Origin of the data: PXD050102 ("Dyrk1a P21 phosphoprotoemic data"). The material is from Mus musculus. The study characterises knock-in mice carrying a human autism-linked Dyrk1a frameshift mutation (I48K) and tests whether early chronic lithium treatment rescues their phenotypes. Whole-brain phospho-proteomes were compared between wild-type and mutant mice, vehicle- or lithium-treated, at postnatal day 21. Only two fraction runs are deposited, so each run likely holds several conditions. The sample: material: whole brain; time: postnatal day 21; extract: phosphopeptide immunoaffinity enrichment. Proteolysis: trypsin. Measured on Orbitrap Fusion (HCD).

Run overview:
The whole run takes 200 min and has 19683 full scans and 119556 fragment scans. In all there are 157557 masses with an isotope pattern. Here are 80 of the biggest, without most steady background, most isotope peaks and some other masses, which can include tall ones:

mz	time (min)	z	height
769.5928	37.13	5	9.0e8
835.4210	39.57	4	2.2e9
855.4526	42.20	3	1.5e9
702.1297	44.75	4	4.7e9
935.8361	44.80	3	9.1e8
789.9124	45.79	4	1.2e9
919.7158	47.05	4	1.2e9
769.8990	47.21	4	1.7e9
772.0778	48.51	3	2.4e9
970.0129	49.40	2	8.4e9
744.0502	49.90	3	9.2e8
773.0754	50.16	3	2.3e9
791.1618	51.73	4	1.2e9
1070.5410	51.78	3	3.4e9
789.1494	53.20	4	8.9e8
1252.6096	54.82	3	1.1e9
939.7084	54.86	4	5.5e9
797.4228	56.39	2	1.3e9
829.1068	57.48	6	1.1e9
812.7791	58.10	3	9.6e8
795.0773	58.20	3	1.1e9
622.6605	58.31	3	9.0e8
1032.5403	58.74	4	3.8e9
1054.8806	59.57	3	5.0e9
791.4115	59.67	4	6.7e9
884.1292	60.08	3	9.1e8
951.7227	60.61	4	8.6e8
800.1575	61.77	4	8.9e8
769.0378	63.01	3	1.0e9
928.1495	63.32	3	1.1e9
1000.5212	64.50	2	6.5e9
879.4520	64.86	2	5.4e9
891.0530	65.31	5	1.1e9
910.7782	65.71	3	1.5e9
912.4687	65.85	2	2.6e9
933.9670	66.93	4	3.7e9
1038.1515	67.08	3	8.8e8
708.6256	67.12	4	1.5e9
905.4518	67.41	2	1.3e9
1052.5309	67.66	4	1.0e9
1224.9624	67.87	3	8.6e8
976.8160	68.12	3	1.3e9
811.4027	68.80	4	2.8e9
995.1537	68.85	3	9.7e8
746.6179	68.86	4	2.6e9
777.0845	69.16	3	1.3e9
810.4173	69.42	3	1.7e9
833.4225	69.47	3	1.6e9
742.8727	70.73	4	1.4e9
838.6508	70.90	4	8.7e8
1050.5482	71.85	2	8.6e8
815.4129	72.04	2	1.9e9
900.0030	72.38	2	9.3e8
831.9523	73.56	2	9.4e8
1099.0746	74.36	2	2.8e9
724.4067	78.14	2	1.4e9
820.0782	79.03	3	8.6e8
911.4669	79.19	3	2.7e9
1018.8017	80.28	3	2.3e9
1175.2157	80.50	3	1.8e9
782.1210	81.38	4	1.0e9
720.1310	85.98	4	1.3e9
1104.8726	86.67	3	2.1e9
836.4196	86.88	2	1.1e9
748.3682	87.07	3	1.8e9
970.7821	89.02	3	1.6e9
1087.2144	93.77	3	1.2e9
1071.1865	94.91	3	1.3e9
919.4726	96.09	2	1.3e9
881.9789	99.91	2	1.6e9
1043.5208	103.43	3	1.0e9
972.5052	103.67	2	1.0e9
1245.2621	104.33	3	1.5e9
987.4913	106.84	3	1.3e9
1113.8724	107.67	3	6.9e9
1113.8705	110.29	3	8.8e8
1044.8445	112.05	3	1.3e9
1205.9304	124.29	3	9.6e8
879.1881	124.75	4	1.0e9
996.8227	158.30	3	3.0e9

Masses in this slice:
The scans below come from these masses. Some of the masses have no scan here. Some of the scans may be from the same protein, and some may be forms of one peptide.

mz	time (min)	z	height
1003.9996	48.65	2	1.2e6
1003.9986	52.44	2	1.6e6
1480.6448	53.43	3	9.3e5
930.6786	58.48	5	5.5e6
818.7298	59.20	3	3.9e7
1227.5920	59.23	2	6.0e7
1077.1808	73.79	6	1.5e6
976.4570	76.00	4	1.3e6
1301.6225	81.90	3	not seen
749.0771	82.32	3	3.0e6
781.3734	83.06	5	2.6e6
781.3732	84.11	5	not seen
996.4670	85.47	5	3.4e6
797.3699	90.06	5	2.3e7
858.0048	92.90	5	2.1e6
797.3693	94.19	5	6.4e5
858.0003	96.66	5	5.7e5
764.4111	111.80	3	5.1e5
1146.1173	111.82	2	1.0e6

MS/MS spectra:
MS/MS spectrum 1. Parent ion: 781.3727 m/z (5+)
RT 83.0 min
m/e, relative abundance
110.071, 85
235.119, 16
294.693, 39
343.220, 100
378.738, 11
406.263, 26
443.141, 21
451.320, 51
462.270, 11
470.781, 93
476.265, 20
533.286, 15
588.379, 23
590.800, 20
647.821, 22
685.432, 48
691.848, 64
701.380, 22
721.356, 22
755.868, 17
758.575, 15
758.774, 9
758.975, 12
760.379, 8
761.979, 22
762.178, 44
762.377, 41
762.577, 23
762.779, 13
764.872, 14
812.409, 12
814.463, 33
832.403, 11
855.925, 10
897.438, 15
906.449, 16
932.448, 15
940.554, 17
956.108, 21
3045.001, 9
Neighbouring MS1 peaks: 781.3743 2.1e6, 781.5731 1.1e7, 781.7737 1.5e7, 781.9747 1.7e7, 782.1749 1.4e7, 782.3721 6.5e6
Assigned peaks: 110.071: H immonium | 235.119: internal HP | 294.693: y2^2 | 343.220: y3^2 | 378.738: y4^2 | 406.263: b1 | 451.320: y1 | 462.270: y6-17^2 | 470.781: y6^2 | 476.265: b6-98^2 | 533.286: b7-98^2 | 588.379: y2 | 590.800: b8-98^2 | 647.821: b9-98^2 | 685.432: y3 | 701.380: b4-98 | 721.356: b10-98^2 | 764.872: b11-98^2 | 814.463: b5-98 | 940.554: y6
Top candidate: (+304.21)-TPS(+79.97)ELHNDNFSLSTIAEGSHPNDDPSAPHK(+304.21) (prob. 0.85)
Protein: Isoform 2 of Chondroitin sulfate proteoglycan 5 (Cspg5, Q71M36-2)

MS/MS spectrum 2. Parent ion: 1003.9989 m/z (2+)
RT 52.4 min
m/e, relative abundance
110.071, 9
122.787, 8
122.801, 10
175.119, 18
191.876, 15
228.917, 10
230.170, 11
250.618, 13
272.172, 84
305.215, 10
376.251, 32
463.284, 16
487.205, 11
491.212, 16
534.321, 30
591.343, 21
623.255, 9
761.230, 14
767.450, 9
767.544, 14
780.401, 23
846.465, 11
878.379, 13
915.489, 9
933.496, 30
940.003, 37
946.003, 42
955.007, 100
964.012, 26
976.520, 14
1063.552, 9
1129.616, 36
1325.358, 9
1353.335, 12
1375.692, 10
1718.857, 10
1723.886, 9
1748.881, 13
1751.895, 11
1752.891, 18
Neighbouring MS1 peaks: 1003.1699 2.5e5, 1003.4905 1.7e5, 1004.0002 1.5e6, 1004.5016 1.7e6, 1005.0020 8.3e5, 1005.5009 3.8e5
Assigned peaks: 175.119: y1 | 272.172: y2 | 305.215: intact tag | 376.251: b1 | 463.284: b2 | 534.321: b3 | 591.343: b4 | 623.255: y5 | 780.401: y8-98 | 846.465: b7 | 878.379: y8 | 915.489: b8-18 | 933.496: b8 | 955.007: precursor-98^2 | 976.520: y10-98 | 1063.552: y11-98 | 1129.616: b10 | 1375.692: y15-98
Top candidate: (+304.21)-ASAGPSASPVPSAPSS(+79.97)PR (prob. 0.90); alternatively (+304.21)-ASAGPSASPVPSAPS(+79.97)SPR (prob. 0.05)
Protein: Terminal nucleotidyltransferase 4B (Tent4b, Q68ED3)

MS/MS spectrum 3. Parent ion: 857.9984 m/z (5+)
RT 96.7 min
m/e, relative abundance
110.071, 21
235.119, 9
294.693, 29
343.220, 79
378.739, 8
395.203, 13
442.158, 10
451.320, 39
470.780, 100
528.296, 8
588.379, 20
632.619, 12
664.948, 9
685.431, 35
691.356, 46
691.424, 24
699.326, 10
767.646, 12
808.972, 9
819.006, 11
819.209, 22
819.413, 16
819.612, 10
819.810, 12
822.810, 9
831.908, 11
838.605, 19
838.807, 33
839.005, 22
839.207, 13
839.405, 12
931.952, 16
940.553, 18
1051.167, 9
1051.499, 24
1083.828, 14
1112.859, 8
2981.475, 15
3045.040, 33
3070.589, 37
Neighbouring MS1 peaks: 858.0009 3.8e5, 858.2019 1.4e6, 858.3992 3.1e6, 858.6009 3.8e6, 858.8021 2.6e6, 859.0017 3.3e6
Assigned peaks: 110.071: H immonium | 235.119: internal HP | 294.693: y2^2 | 343.220: y3^2 | 378.739: y4^2 | 395.203: b3^2 | 442.158: internal PNDD | 451.320: y1 | 470.780: y6^2 | 528.296: y7^2 | 588.379: y2 | 685.431: y3 | 691.356: y10^2 | 691.424: b3-98 | 831.908: y13^2 | 931.952: y15^2 | 940.553: y6
Top candidate: (+304.21)-FRT(+79.97)PS(+79.97)ELHNDNFSLSTIAEGSHPNDDPSAPHK(+304.21) (prob. 0.25); alternatively (+304.21)-FRT(+79.97)PSELHNDNFS(+79.97)LSTIAEGSHPNDDPSAPHK(+304.21) (prob. 0.25); alternatively (+304.21)-FRT(+79.97)PSELHNDNFSLS(+79.97)TIAEGSHPNDDPSAPHK(+304.21) (prob. 0.25); alternatively (+304.21)-FRT(+79.97)PSELHNDNFSLST(+79.97)IAEGSHPNDDPSAPHK(+304.21) (prob. 0.10)
Protein: Isoform 2 of Chondroitin sulfate proteoglycan 5 (Cspg5, Q71M36-2)

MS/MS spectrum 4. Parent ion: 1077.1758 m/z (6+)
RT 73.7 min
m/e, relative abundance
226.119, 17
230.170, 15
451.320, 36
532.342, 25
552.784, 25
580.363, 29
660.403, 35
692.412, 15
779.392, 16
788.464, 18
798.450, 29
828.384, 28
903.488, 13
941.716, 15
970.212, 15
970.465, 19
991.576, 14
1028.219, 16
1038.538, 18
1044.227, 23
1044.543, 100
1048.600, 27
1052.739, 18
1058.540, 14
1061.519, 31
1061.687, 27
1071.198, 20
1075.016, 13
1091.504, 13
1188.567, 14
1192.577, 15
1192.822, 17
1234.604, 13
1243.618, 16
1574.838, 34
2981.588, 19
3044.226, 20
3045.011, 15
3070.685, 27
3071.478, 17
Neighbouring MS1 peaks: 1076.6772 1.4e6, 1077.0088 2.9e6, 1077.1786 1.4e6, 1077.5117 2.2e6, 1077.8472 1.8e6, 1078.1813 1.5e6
Assigned peaks: none
Top candidate: none found

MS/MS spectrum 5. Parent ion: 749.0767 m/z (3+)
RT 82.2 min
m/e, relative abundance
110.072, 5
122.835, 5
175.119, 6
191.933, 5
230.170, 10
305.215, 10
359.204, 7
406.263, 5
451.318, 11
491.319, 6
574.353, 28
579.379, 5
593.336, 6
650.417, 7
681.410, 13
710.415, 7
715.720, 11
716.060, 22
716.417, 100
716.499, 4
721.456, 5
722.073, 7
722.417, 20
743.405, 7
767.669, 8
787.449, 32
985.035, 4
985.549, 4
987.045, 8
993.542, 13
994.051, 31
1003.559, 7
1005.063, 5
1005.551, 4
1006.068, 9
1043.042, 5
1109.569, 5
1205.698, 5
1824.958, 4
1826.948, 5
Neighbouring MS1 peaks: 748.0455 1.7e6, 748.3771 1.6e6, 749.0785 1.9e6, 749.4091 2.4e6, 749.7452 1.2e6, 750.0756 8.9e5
Assigned peaks: 305.215: intact tag | 406.263: b1 | 451.318: y1 | 574.353: b3-98 | 579.379: y2 | 650.417: y3 | 681.410: y9^2 | 716.417: precursor-98^3 | 721.456: y4 | 743.405: precursor-17^3 | 787.449: y11^2 | 1205.698: y8
Top candidate: (+304.21)-TVS(+79.97)PDRLELEAAQK(+304.21) (prob. 0.99)
Protein: Importin subunit beta-1 (Kpnb1, P70168)

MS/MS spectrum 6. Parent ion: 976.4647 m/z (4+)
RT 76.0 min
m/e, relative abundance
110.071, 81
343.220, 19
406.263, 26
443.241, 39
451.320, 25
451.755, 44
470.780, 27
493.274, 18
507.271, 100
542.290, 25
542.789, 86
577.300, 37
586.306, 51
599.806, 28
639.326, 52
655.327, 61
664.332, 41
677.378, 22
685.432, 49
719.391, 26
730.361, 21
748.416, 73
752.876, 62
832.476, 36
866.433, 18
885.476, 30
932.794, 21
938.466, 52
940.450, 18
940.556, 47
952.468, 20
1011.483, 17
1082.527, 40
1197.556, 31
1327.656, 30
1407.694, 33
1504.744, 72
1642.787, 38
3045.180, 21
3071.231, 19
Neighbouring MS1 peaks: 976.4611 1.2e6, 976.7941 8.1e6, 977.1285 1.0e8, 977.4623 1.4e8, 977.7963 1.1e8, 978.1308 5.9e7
Assigned peaks: 110.071: H immonium | 343.220: y3^2 | 406.263: b1 | 451.320: y1 | 470.780: y6^2 | 542.290: b7^2 | 577.300: y8-17^2 | 599.806: b8^2 | 685.432: y3 | 719.391: b4 | 730.361: b10^2 | 832.476: b5 | 940.556: y6 | 1082.527: y18^2
Top candidate: (+304.21)-TPSELHNDNFS(+79.97)LSTIAEGSHPNDDPSAPHK(+304.21) (prob. 0.35); alternatively (+304.21)-TPSELHNDNFSLSTIAEGS(+79.97)HPNDDPSAPHK(+304.21) (prob. 0.25); alternatively (+304.21)-TPSELHNDNFSLS(+79.97)TIAEGSHPNDDPSAPHK(+304.21) (prob. 0.20); alternatively (+304.21)-TPSELHNDNFSLST(+79.97)IAEGSHPNDDPSAPHK(+304.21) (prob. 0.10)
Protein: Isoform 2 of Chondroitin sulfate proteoglycan 5 (Cspg5, Q71M36-2)

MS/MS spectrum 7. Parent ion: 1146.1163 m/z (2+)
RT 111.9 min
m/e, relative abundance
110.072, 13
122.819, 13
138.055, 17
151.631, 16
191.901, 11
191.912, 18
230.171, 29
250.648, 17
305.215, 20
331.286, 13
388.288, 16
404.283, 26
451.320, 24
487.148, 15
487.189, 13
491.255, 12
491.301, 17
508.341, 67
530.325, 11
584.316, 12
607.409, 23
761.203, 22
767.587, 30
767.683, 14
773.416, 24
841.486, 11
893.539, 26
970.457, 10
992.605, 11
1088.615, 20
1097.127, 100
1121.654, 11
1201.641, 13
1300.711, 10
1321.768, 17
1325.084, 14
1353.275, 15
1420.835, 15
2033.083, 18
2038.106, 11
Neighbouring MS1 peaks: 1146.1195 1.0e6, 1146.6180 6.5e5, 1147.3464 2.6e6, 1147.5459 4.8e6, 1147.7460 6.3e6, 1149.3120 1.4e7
Assigned peaks: 305.215: intact tag | 404.283: b1 | 451.320: y1 | 508.341: y2 | 530.325: b3-98 | 607.409: y3 | 773.416: b5-98 | 893.539: y6 | 970.457: b6 | 992.605: y7 | 1097.127: precursor-98^2 | 1121.654: y8 | 1201.641: b9-98 | 1300.711: b10-98 | 1321.768: y10 | 1420.835: y11
Top candidate: (+304.21)-VGS(+79.97)QDVSLEVSQAVGK(+304.21) (prob. 0.99)
Protein: Terminal nucleotidyltransferase 4B (Tent4b, Q68ED3)

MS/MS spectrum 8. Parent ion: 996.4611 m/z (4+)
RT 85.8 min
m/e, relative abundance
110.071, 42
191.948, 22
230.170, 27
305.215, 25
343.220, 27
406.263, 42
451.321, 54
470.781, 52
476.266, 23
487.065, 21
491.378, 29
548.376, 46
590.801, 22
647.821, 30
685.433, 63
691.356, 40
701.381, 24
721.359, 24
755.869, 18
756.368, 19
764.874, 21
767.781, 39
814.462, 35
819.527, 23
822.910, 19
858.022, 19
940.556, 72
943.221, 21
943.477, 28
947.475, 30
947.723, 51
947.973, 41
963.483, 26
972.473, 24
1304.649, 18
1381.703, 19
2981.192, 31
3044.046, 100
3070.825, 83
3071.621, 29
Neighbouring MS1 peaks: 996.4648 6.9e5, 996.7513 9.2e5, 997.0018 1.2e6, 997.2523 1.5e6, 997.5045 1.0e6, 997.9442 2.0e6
Against scan 1, this peptide measures about 79.99 Da heavier. The peaks in common include scan 1's b1, y1, y3, y3^2, y6 and y6^2.
Assigned peaks: 110.071: H immonium | 305.215: intact tag | 343.220: y3^2 | 406.263: b1 | 451.321: y1 | 470.781: y6^2 | 476.266: b6-98^2 | 590.801: b8-98^2 | 647.821: b9-98^2 | 685.433: y3 | 691.356: y10^2 | 701.381: b4-98 | 721.359: b10-98^2 | 764.874: b11-98^2 | 814.462: b5-98 | 822.910: y13-98^2 | 940.556: y6 | 1381.703: y10
Top candidate: (+304.21)-TPS(+79.97)ELHNDNFSLSTIAEGS(+79.97)HPNDDPSAPHK(+304.21) (prob. 0.75); alternatively (+304.21)-TPS(+79.97)ELHNDNFSLS(+79.97)TIAEGSHPNDDPSAPHK(+304.21) (prob. 0.05)
Protein: Isoform 2 of Chondroitin sulfate proteoglycan 5 (Cspg5, Q71M36-2)

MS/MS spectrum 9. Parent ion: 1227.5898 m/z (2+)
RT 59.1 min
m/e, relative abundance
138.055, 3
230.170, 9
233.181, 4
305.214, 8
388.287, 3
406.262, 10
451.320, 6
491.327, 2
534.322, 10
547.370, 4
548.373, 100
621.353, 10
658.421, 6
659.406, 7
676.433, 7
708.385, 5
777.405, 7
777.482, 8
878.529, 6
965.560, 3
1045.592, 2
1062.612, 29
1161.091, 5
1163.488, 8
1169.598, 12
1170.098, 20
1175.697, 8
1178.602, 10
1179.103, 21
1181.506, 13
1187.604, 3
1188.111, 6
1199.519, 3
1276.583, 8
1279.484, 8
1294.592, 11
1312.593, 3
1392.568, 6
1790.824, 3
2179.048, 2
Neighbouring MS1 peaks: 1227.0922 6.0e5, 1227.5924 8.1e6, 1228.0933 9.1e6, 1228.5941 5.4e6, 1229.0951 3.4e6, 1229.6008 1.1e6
Assigned peaks: 305.214: intact tag | 406.262: b1 | 451.320: y1 | 534.322: b2 | 548.373: y2 | 621.353: b3 | 658.421: y3-18 | 659.406: y3-17 | 676.433: y3 | 708.385: b4 | 777.405: b5-98 | 777.482: y4 | 878.529: y5 | 965.560: y6 | 1045.592: y7-17 | 1062.612: y7 | 1175.697: y8 | 1178.602: precursor-98^2 | 1179.103: precursor-98^2 M+1 | 1181.506: b8-98 | 1279.484: b8 | 1294.592: b9-98 | 1392.568: b9
Top candidate: (+304.21)-TQSSS(+79.97)C(+57.02)EDLPSTTQPK(+304.21) (prob. 0.95)
Protein: Isoform 3 of Peripheral plasma membrane protein CASK (Cask, O70589-3)

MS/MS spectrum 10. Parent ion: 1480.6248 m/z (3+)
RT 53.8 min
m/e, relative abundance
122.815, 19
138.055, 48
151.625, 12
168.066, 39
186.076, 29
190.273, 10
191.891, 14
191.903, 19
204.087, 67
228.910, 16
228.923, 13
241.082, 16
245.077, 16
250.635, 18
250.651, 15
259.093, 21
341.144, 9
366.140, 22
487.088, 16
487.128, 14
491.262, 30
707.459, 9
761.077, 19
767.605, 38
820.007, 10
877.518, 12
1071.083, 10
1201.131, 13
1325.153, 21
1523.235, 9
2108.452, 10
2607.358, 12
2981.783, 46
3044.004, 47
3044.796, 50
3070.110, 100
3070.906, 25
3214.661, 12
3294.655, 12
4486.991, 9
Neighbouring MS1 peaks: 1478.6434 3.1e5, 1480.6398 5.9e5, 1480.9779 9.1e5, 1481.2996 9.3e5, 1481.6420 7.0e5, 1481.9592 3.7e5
Assigned peaks: 259.093: y2-18 | 820.007: b6^2 | 877.518: b7^2 | 1071.083: b10^2
Top candidate: (+304.21)-K(+304.21)K(+304.21)NEPEDEEEEEEEEEEEDDEEEEEDEE (prob. 0.60)
Protein: High mobility group protein B2 (Hmgb2, P30681), if the peptide is right

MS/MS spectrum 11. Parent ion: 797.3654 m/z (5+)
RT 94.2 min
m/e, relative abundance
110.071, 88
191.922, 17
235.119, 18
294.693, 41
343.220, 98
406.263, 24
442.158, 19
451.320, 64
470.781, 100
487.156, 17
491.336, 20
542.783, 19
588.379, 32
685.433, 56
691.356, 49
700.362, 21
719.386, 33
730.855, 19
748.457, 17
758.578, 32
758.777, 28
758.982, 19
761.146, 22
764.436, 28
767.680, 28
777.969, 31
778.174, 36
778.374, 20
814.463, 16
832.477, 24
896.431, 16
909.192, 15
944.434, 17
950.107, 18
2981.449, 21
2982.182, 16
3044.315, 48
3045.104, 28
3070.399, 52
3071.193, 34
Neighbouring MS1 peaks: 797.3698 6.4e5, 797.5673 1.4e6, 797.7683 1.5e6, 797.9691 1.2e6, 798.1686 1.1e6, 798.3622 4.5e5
Assigned peaks: 110.071: H immonium | 235.119: internal HP | 294.693: y2^2 | 343.220: y3^2 | 406.263: b1 | 442.158: internal PNDD | 451.320: y1 | 470.781: y6^2 | 588.379: y2 | 685.433: y3 | 691.356: y10^2 | 719.386: b4 | 814.463: b5-18 | 832.477: b5 | 896.431: y14^2
Top candidate: (+304.21)-TPSELHNDNFS(+79.97)LS(+79.97)TIAEGSHPNDDPSAPHK(+304.21) (prob. 0.40); alternatively (+304.21)-TPSELHNDNFS(+79.97)LST(+79.97)IAEGSHPNDDPSAPHK(+304.21) (prob. 0.20); alternatively (+304.21)-TPSELHNDNFSLS(+79.97)T(+79.97)IAEGSHPNDDPSAPHK(+304.21) (prob. 0.15); alternatively (+304.21)-TPSELHNDNFS(+79.97)LSTIAEGS(+79.97)HPNDDPSAPHK(+304.21) (prob. 0.05)
Protein: Isoform 2 of Chondroitin sulfate proteoglycan 5 (Cspg5, Q71M36-2), if the peptide is right

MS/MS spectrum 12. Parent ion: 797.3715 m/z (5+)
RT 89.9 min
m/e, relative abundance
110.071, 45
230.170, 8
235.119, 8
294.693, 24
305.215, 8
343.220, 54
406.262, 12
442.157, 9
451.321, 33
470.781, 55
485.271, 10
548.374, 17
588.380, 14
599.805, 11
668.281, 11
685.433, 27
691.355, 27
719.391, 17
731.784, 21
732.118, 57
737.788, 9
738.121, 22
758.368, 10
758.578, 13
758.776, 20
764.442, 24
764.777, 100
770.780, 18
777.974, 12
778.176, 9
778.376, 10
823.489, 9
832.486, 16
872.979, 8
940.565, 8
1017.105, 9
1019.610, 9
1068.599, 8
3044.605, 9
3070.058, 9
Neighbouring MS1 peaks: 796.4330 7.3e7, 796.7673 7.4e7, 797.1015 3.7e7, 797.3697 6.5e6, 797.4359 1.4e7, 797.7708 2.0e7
Assigned peaks: 110.071: H immonium | 235.119: internal HP | 294.693: y2^2 | 305.215: intact tag | 343.220: y3^2 | 406.262: b1 | 442.157: internal PNDD | 451.321: y1 | 470.781: y6^2 | 485.271: b6^2 | 588.380: y2 | 599.805: b8^2 | 685.433: y3 | 691.355: y10^2 | 719.391: b4
Top candidate: (+304.21)-TPSELHNDNFS(+79.97)LSTIAEGS(+79.97)HPNDDPSAPHK(+304.21) (prob. 0.20); alternatively (+304.21)-TPSELHNDNFS(+79.97)LS(+79.97)TIAEGSHPNDDPSAPHK(+304.21) (prob. 0.20); alternatively (+304.21)-TPSELHNDNFSLS(+79.97)TIAEGS(+79.97)HPNDDPSAPHK(+304.21) (prob. 0.15); alternatively (+304.21)-TPSELHNDNFS(+79.97)LST(+79.97)IAEGSHPNDDPSAPHK(+304.21) (prob. 0.10)
Protein: Isoform 2 of Chondroitin sulfate proteoglycan 5 (Cspg5, Q71M36-2), if the peptide is right

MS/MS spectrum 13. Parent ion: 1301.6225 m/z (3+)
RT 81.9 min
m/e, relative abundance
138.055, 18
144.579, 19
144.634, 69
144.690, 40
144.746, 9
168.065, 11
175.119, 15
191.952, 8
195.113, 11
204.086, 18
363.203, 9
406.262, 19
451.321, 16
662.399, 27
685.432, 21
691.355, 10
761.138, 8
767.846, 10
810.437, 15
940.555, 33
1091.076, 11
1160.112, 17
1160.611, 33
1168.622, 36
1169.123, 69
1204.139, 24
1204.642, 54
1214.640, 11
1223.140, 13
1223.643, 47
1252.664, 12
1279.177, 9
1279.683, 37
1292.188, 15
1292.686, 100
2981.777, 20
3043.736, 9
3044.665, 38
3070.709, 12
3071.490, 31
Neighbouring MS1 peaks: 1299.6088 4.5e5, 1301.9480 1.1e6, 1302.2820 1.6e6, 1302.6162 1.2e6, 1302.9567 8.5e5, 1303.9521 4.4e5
Assigned peaks: 406.262: b1 | 451.321: y1 | 685.432: y3 | 691.355: y10^2 | 940.555: y6
Top candidate: (+304.21)-TPS(+79.97)ELHNDNFSLSTIAEGSHPNDDPSAPHK(+304.21) (prob. 0.25); alternatively (+304.21)-TPSELHNDNFS(+79.97)LSTIAEGSHPNDDPSAPHK(+304.21) (prob. 0.10); alternatively (+304.21)-TPSELHNDNFSLS(+79.97)TIAEGSHPNDDPSAPHK(+304.21) (prob. 0.10); alternatively (+304.21)-TPSELHNDNFSLSTIAEGS(+79.97)HPNDDPSAPHK(+304.21) (prob. 0.05)
Protein: Isoform 2 of Chondroitin sulfate proteoglycan 5 (Cspg5, Q71M36-2), if the peptide is right

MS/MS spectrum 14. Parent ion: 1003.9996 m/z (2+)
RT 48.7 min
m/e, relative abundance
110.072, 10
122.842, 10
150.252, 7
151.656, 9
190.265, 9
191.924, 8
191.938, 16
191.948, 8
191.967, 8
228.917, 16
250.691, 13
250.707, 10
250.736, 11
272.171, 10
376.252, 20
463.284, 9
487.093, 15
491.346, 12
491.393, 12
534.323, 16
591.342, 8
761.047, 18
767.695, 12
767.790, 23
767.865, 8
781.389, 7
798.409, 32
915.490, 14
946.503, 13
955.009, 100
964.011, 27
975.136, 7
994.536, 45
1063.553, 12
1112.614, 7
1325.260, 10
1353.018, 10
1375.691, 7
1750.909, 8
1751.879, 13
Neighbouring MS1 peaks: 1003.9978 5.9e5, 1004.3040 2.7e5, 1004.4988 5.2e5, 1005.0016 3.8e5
The same precursor as scan 2, but 4 min earlier. A modification may sit on another residue here, which would move the fragments between the two sites. The peaks in common include that scan's b1, b2, b3, b4 and y2.
Assigned peaks: 272.171: y2 | 376.252: b1 | 463.284: b2 | 534.323: b3 | 591.342: b4 | 781.389: y8-17 | 798.409: y8 | 915.490: b8-98 | 955.009: precursor-98^2 | 994.536: y10 | 1063.553: y11-98 | 1375.691: y15-98
Top candidate: (+304.21)-ASAGPSAS(+79.97)PVPSAPSSPR (prob. 0.90)
Protein: Terminal nucleotidyltransferase 4B (Tent4b, Q68ED3)

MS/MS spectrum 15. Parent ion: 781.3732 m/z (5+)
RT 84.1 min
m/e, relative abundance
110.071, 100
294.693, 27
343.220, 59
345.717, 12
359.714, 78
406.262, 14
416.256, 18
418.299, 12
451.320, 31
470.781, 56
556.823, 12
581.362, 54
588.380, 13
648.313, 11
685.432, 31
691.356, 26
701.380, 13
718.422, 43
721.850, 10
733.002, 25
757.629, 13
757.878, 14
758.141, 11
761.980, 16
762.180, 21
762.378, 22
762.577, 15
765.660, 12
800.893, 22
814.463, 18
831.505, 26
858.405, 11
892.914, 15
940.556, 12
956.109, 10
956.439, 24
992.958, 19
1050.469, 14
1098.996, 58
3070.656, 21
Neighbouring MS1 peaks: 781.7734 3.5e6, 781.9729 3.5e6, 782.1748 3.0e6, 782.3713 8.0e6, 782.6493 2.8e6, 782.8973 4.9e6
The same precursor as scan 1. Shared peaks include scan 1's b1, y1, y2, y2^2, y3, y3^2, y6 and y6^2.
Assigned peaks: 110.071: H immonium | 294.693: y2^2 | 343.220: y3^2 | 406.262: b1 | 451.320: y1 | 470.781: y6^2 | 588.380: y2 | 685.432: y3 | 691.356: y10^2 | 701.380: b4-98 | 814.463: b5-98 | 940.556: y6
Top candidate: (+304.21)-TPS(+79.97)ELHNDNFSLSTIAEGSHPNDDPSAPHK(+304.21) (prob. 0.85)
Protein: Isoform 2 of Chondroitin sulfate proteoglycan 5 (Cspg5, Q71M36-2)

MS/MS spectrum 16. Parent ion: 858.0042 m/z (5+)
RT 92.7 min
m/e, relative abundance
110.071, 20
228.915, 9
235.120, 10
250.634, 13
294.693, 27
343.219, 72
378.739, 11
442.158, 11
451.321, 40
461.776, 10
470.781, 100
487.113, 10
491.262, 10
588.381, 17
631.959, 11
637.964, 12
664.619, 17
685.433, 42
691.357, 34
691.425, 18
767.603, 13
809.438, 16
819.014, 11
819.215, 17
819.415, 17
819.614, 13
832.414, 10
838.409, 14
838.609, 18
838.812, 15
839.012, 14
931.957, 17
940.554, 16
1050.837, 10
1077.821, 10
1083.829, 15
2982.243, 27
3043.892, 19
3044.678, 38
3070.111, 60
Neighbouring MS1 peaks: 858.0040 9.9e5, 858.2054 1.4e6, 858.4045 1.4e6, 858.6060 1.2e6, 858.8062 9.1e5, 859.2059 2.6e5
Assigned peaks: 110.071: H immonium | 235.120: internal HP | 294.693: y2^2 | 343.219: y3^2 | 378.739: y4^2 | 442.158: internal PNDD | 451.321: y1 | 461.776: y6-18^2 | 470.781: y6^2 | 588.381: y2 | 685.433: y3 | 691.357: y10^2 | 691.425: b3-98 | 838.409: precursor-98^5 | 838.609: precursor-98^5 M+1 | 838.812: precursor-98^5 M+2 | 839.012: precursor-98^5 M+3 | 931.957: y15^2 | 940.554: y6
Top candidate: (+304.21)-FRT(+79.97)PS(+79.97)ELHNDNFSLSTIAEGSHPNDDPSAPHK(+304.21) (prob. 0.20); alternatively (+304.21)-FRT(+79.97)PSELHNDNFS(+79.97)LSTIAEGSHPNDDPSAPHK(+304.21) (prob. 0.20); alternatively (+304.21)-FRT(+79.97)PSELHNDNFSLS(+79.97)TIAEGSHPNDDPSAPHK(+304.21) (prob. 0.20); alternatively (+304.21)-FRT(+79.97)PSELHNDNFSLST(+79.97)IAEGSHPNDDPSAPHK(+304.21) (prob. 0.05)
Protein: Isoform 2 of Chondroitin sulfate proteoglycan 5 (Cspg5, Q71M36-2), if the peptide is right

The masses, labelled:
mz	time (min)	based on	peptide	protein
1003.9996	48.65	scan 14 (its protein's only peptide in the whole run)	(+304.21)-ASAGPSAS(+79.97)PVPSAPSSPR	Tent4b (rests on one peptide)
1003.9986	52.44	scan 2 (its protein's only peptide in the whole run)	(+304.21)-ASAGPSASPVPSAPSS(+79.97)PR (site uncertain)	Tent4b (rests on one peptide)
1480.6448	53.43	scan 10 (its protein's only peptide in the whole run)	(+304.21)-K(+304.21)K(+304.21)NEPEDEEEEEEEEEEEDDEEEEEDEE (uncertain)	Hmgb2, if the peptide is right (rests on one peptide)
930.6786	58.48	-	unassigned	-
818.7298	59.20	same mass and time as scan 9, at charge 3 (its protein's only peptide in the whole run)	(+304.21)-TQSSS(+79.97)C(+57.02)EDLPSTTQPK(+304.21)	Cask (rests on one peptide)
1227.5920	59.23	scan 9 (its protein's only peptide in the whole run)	(+304.21)-TQSSS(+79.97)C(+57.02)EDLPSTTQPK(+304.21)	Cask (rests on one peptide)
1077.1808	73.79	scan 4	unassigned	-
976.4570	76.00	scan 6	(+304.21)-TPSELHNDNFS(+79.97)LSTIAEGSHPNDDPSAPHK(+304.21) (site uncertain)	Cspg5
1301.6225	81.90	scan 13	(+304.21)-TPS(+79.97)ELHNDNFSLSTIAEGSHPNDDPSAPHK(+304.21) (only a guess)	Cspg5, if the peptide is right
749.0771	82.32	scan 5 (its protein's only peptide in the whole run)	(+304.21)-TVS(+79.97)PDRLELEAAQK(+304.21)	Kpnb1 (rests on one peptide)
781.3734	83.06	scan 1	(+304.21)-TPS(+79.97)ELHNDNFSLSTIAEGSHPNDDPSAPHK(+304.21)	Cspg5
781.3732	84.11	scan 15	(+304.21)-TPS(+79.97)ELHNDNFSLSTIAEGSHPNDDPSAPHK(+304.21)	Cspg5
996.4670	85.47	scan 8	(+304.21)-TPS(+79.97)ELHNDNFSLSTIAEGS(+79.97)HPNDDPSAPHK(+304.21) (site uncertain)	Cspg5
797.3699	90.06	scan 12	(+304.21)-TPSELHNDNFS(+79.97)LSTIAEGS(+79.97)HPNDDPSAPHK(+304.21) (only a guess)	Cspg5, if the peptide is right
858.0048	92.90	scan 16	(+304.21)-FRT(+79.97)PS(+79.97)ELHNDNFSLSTIAEGSHPNDDPSAPHK(+304.21) (only a guess)	Cspg5, if the peptide is right
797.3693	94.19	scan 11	(+304.21)-TPSELHNDNFS(+79.97)LS(+79.97)TIAEGSHPNDDPSAPHK(+304.21) (only a guess)	Cspg5, if the peptide is right
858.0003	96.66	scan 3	(+304.21)-FRT(+79.97)PS(+79.97)ELHNDNFSLSTIAEGSHPNDDPSAPHK(+304.21) (site uncertain)	Cspg5
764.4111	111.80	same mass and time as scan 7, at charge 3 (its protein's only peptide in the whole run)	(+304.21)-VGS(+79.97)QDVSLEVSQAVGK(+304.21)	Tent4b (rests on one peptide)
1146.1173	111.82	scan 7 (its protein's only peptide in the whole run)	(+304.21)-VGS(+79.97)QDVSLEVSQAVGK(+304.21)	Tent4b (rests on one peptide)

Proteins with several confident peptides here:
- Scans 1, 3, 6, 8 and 15: 2 peptides of Isoform 2 of Chondroitin sulfate proteoglycan 5 (Cspg5, Q71M36-2). These scans cover residues 463-494 of its 539 residues. Scans 11, 12, 13 and 16 may belong here too.
- Scans 2, 7 and 14: 2 peptides of Terminal nucleotidyltransferase 4B (Tent4b, Q68ED3). These scans cover residues 43-60 and 543-558 of its 633 residues.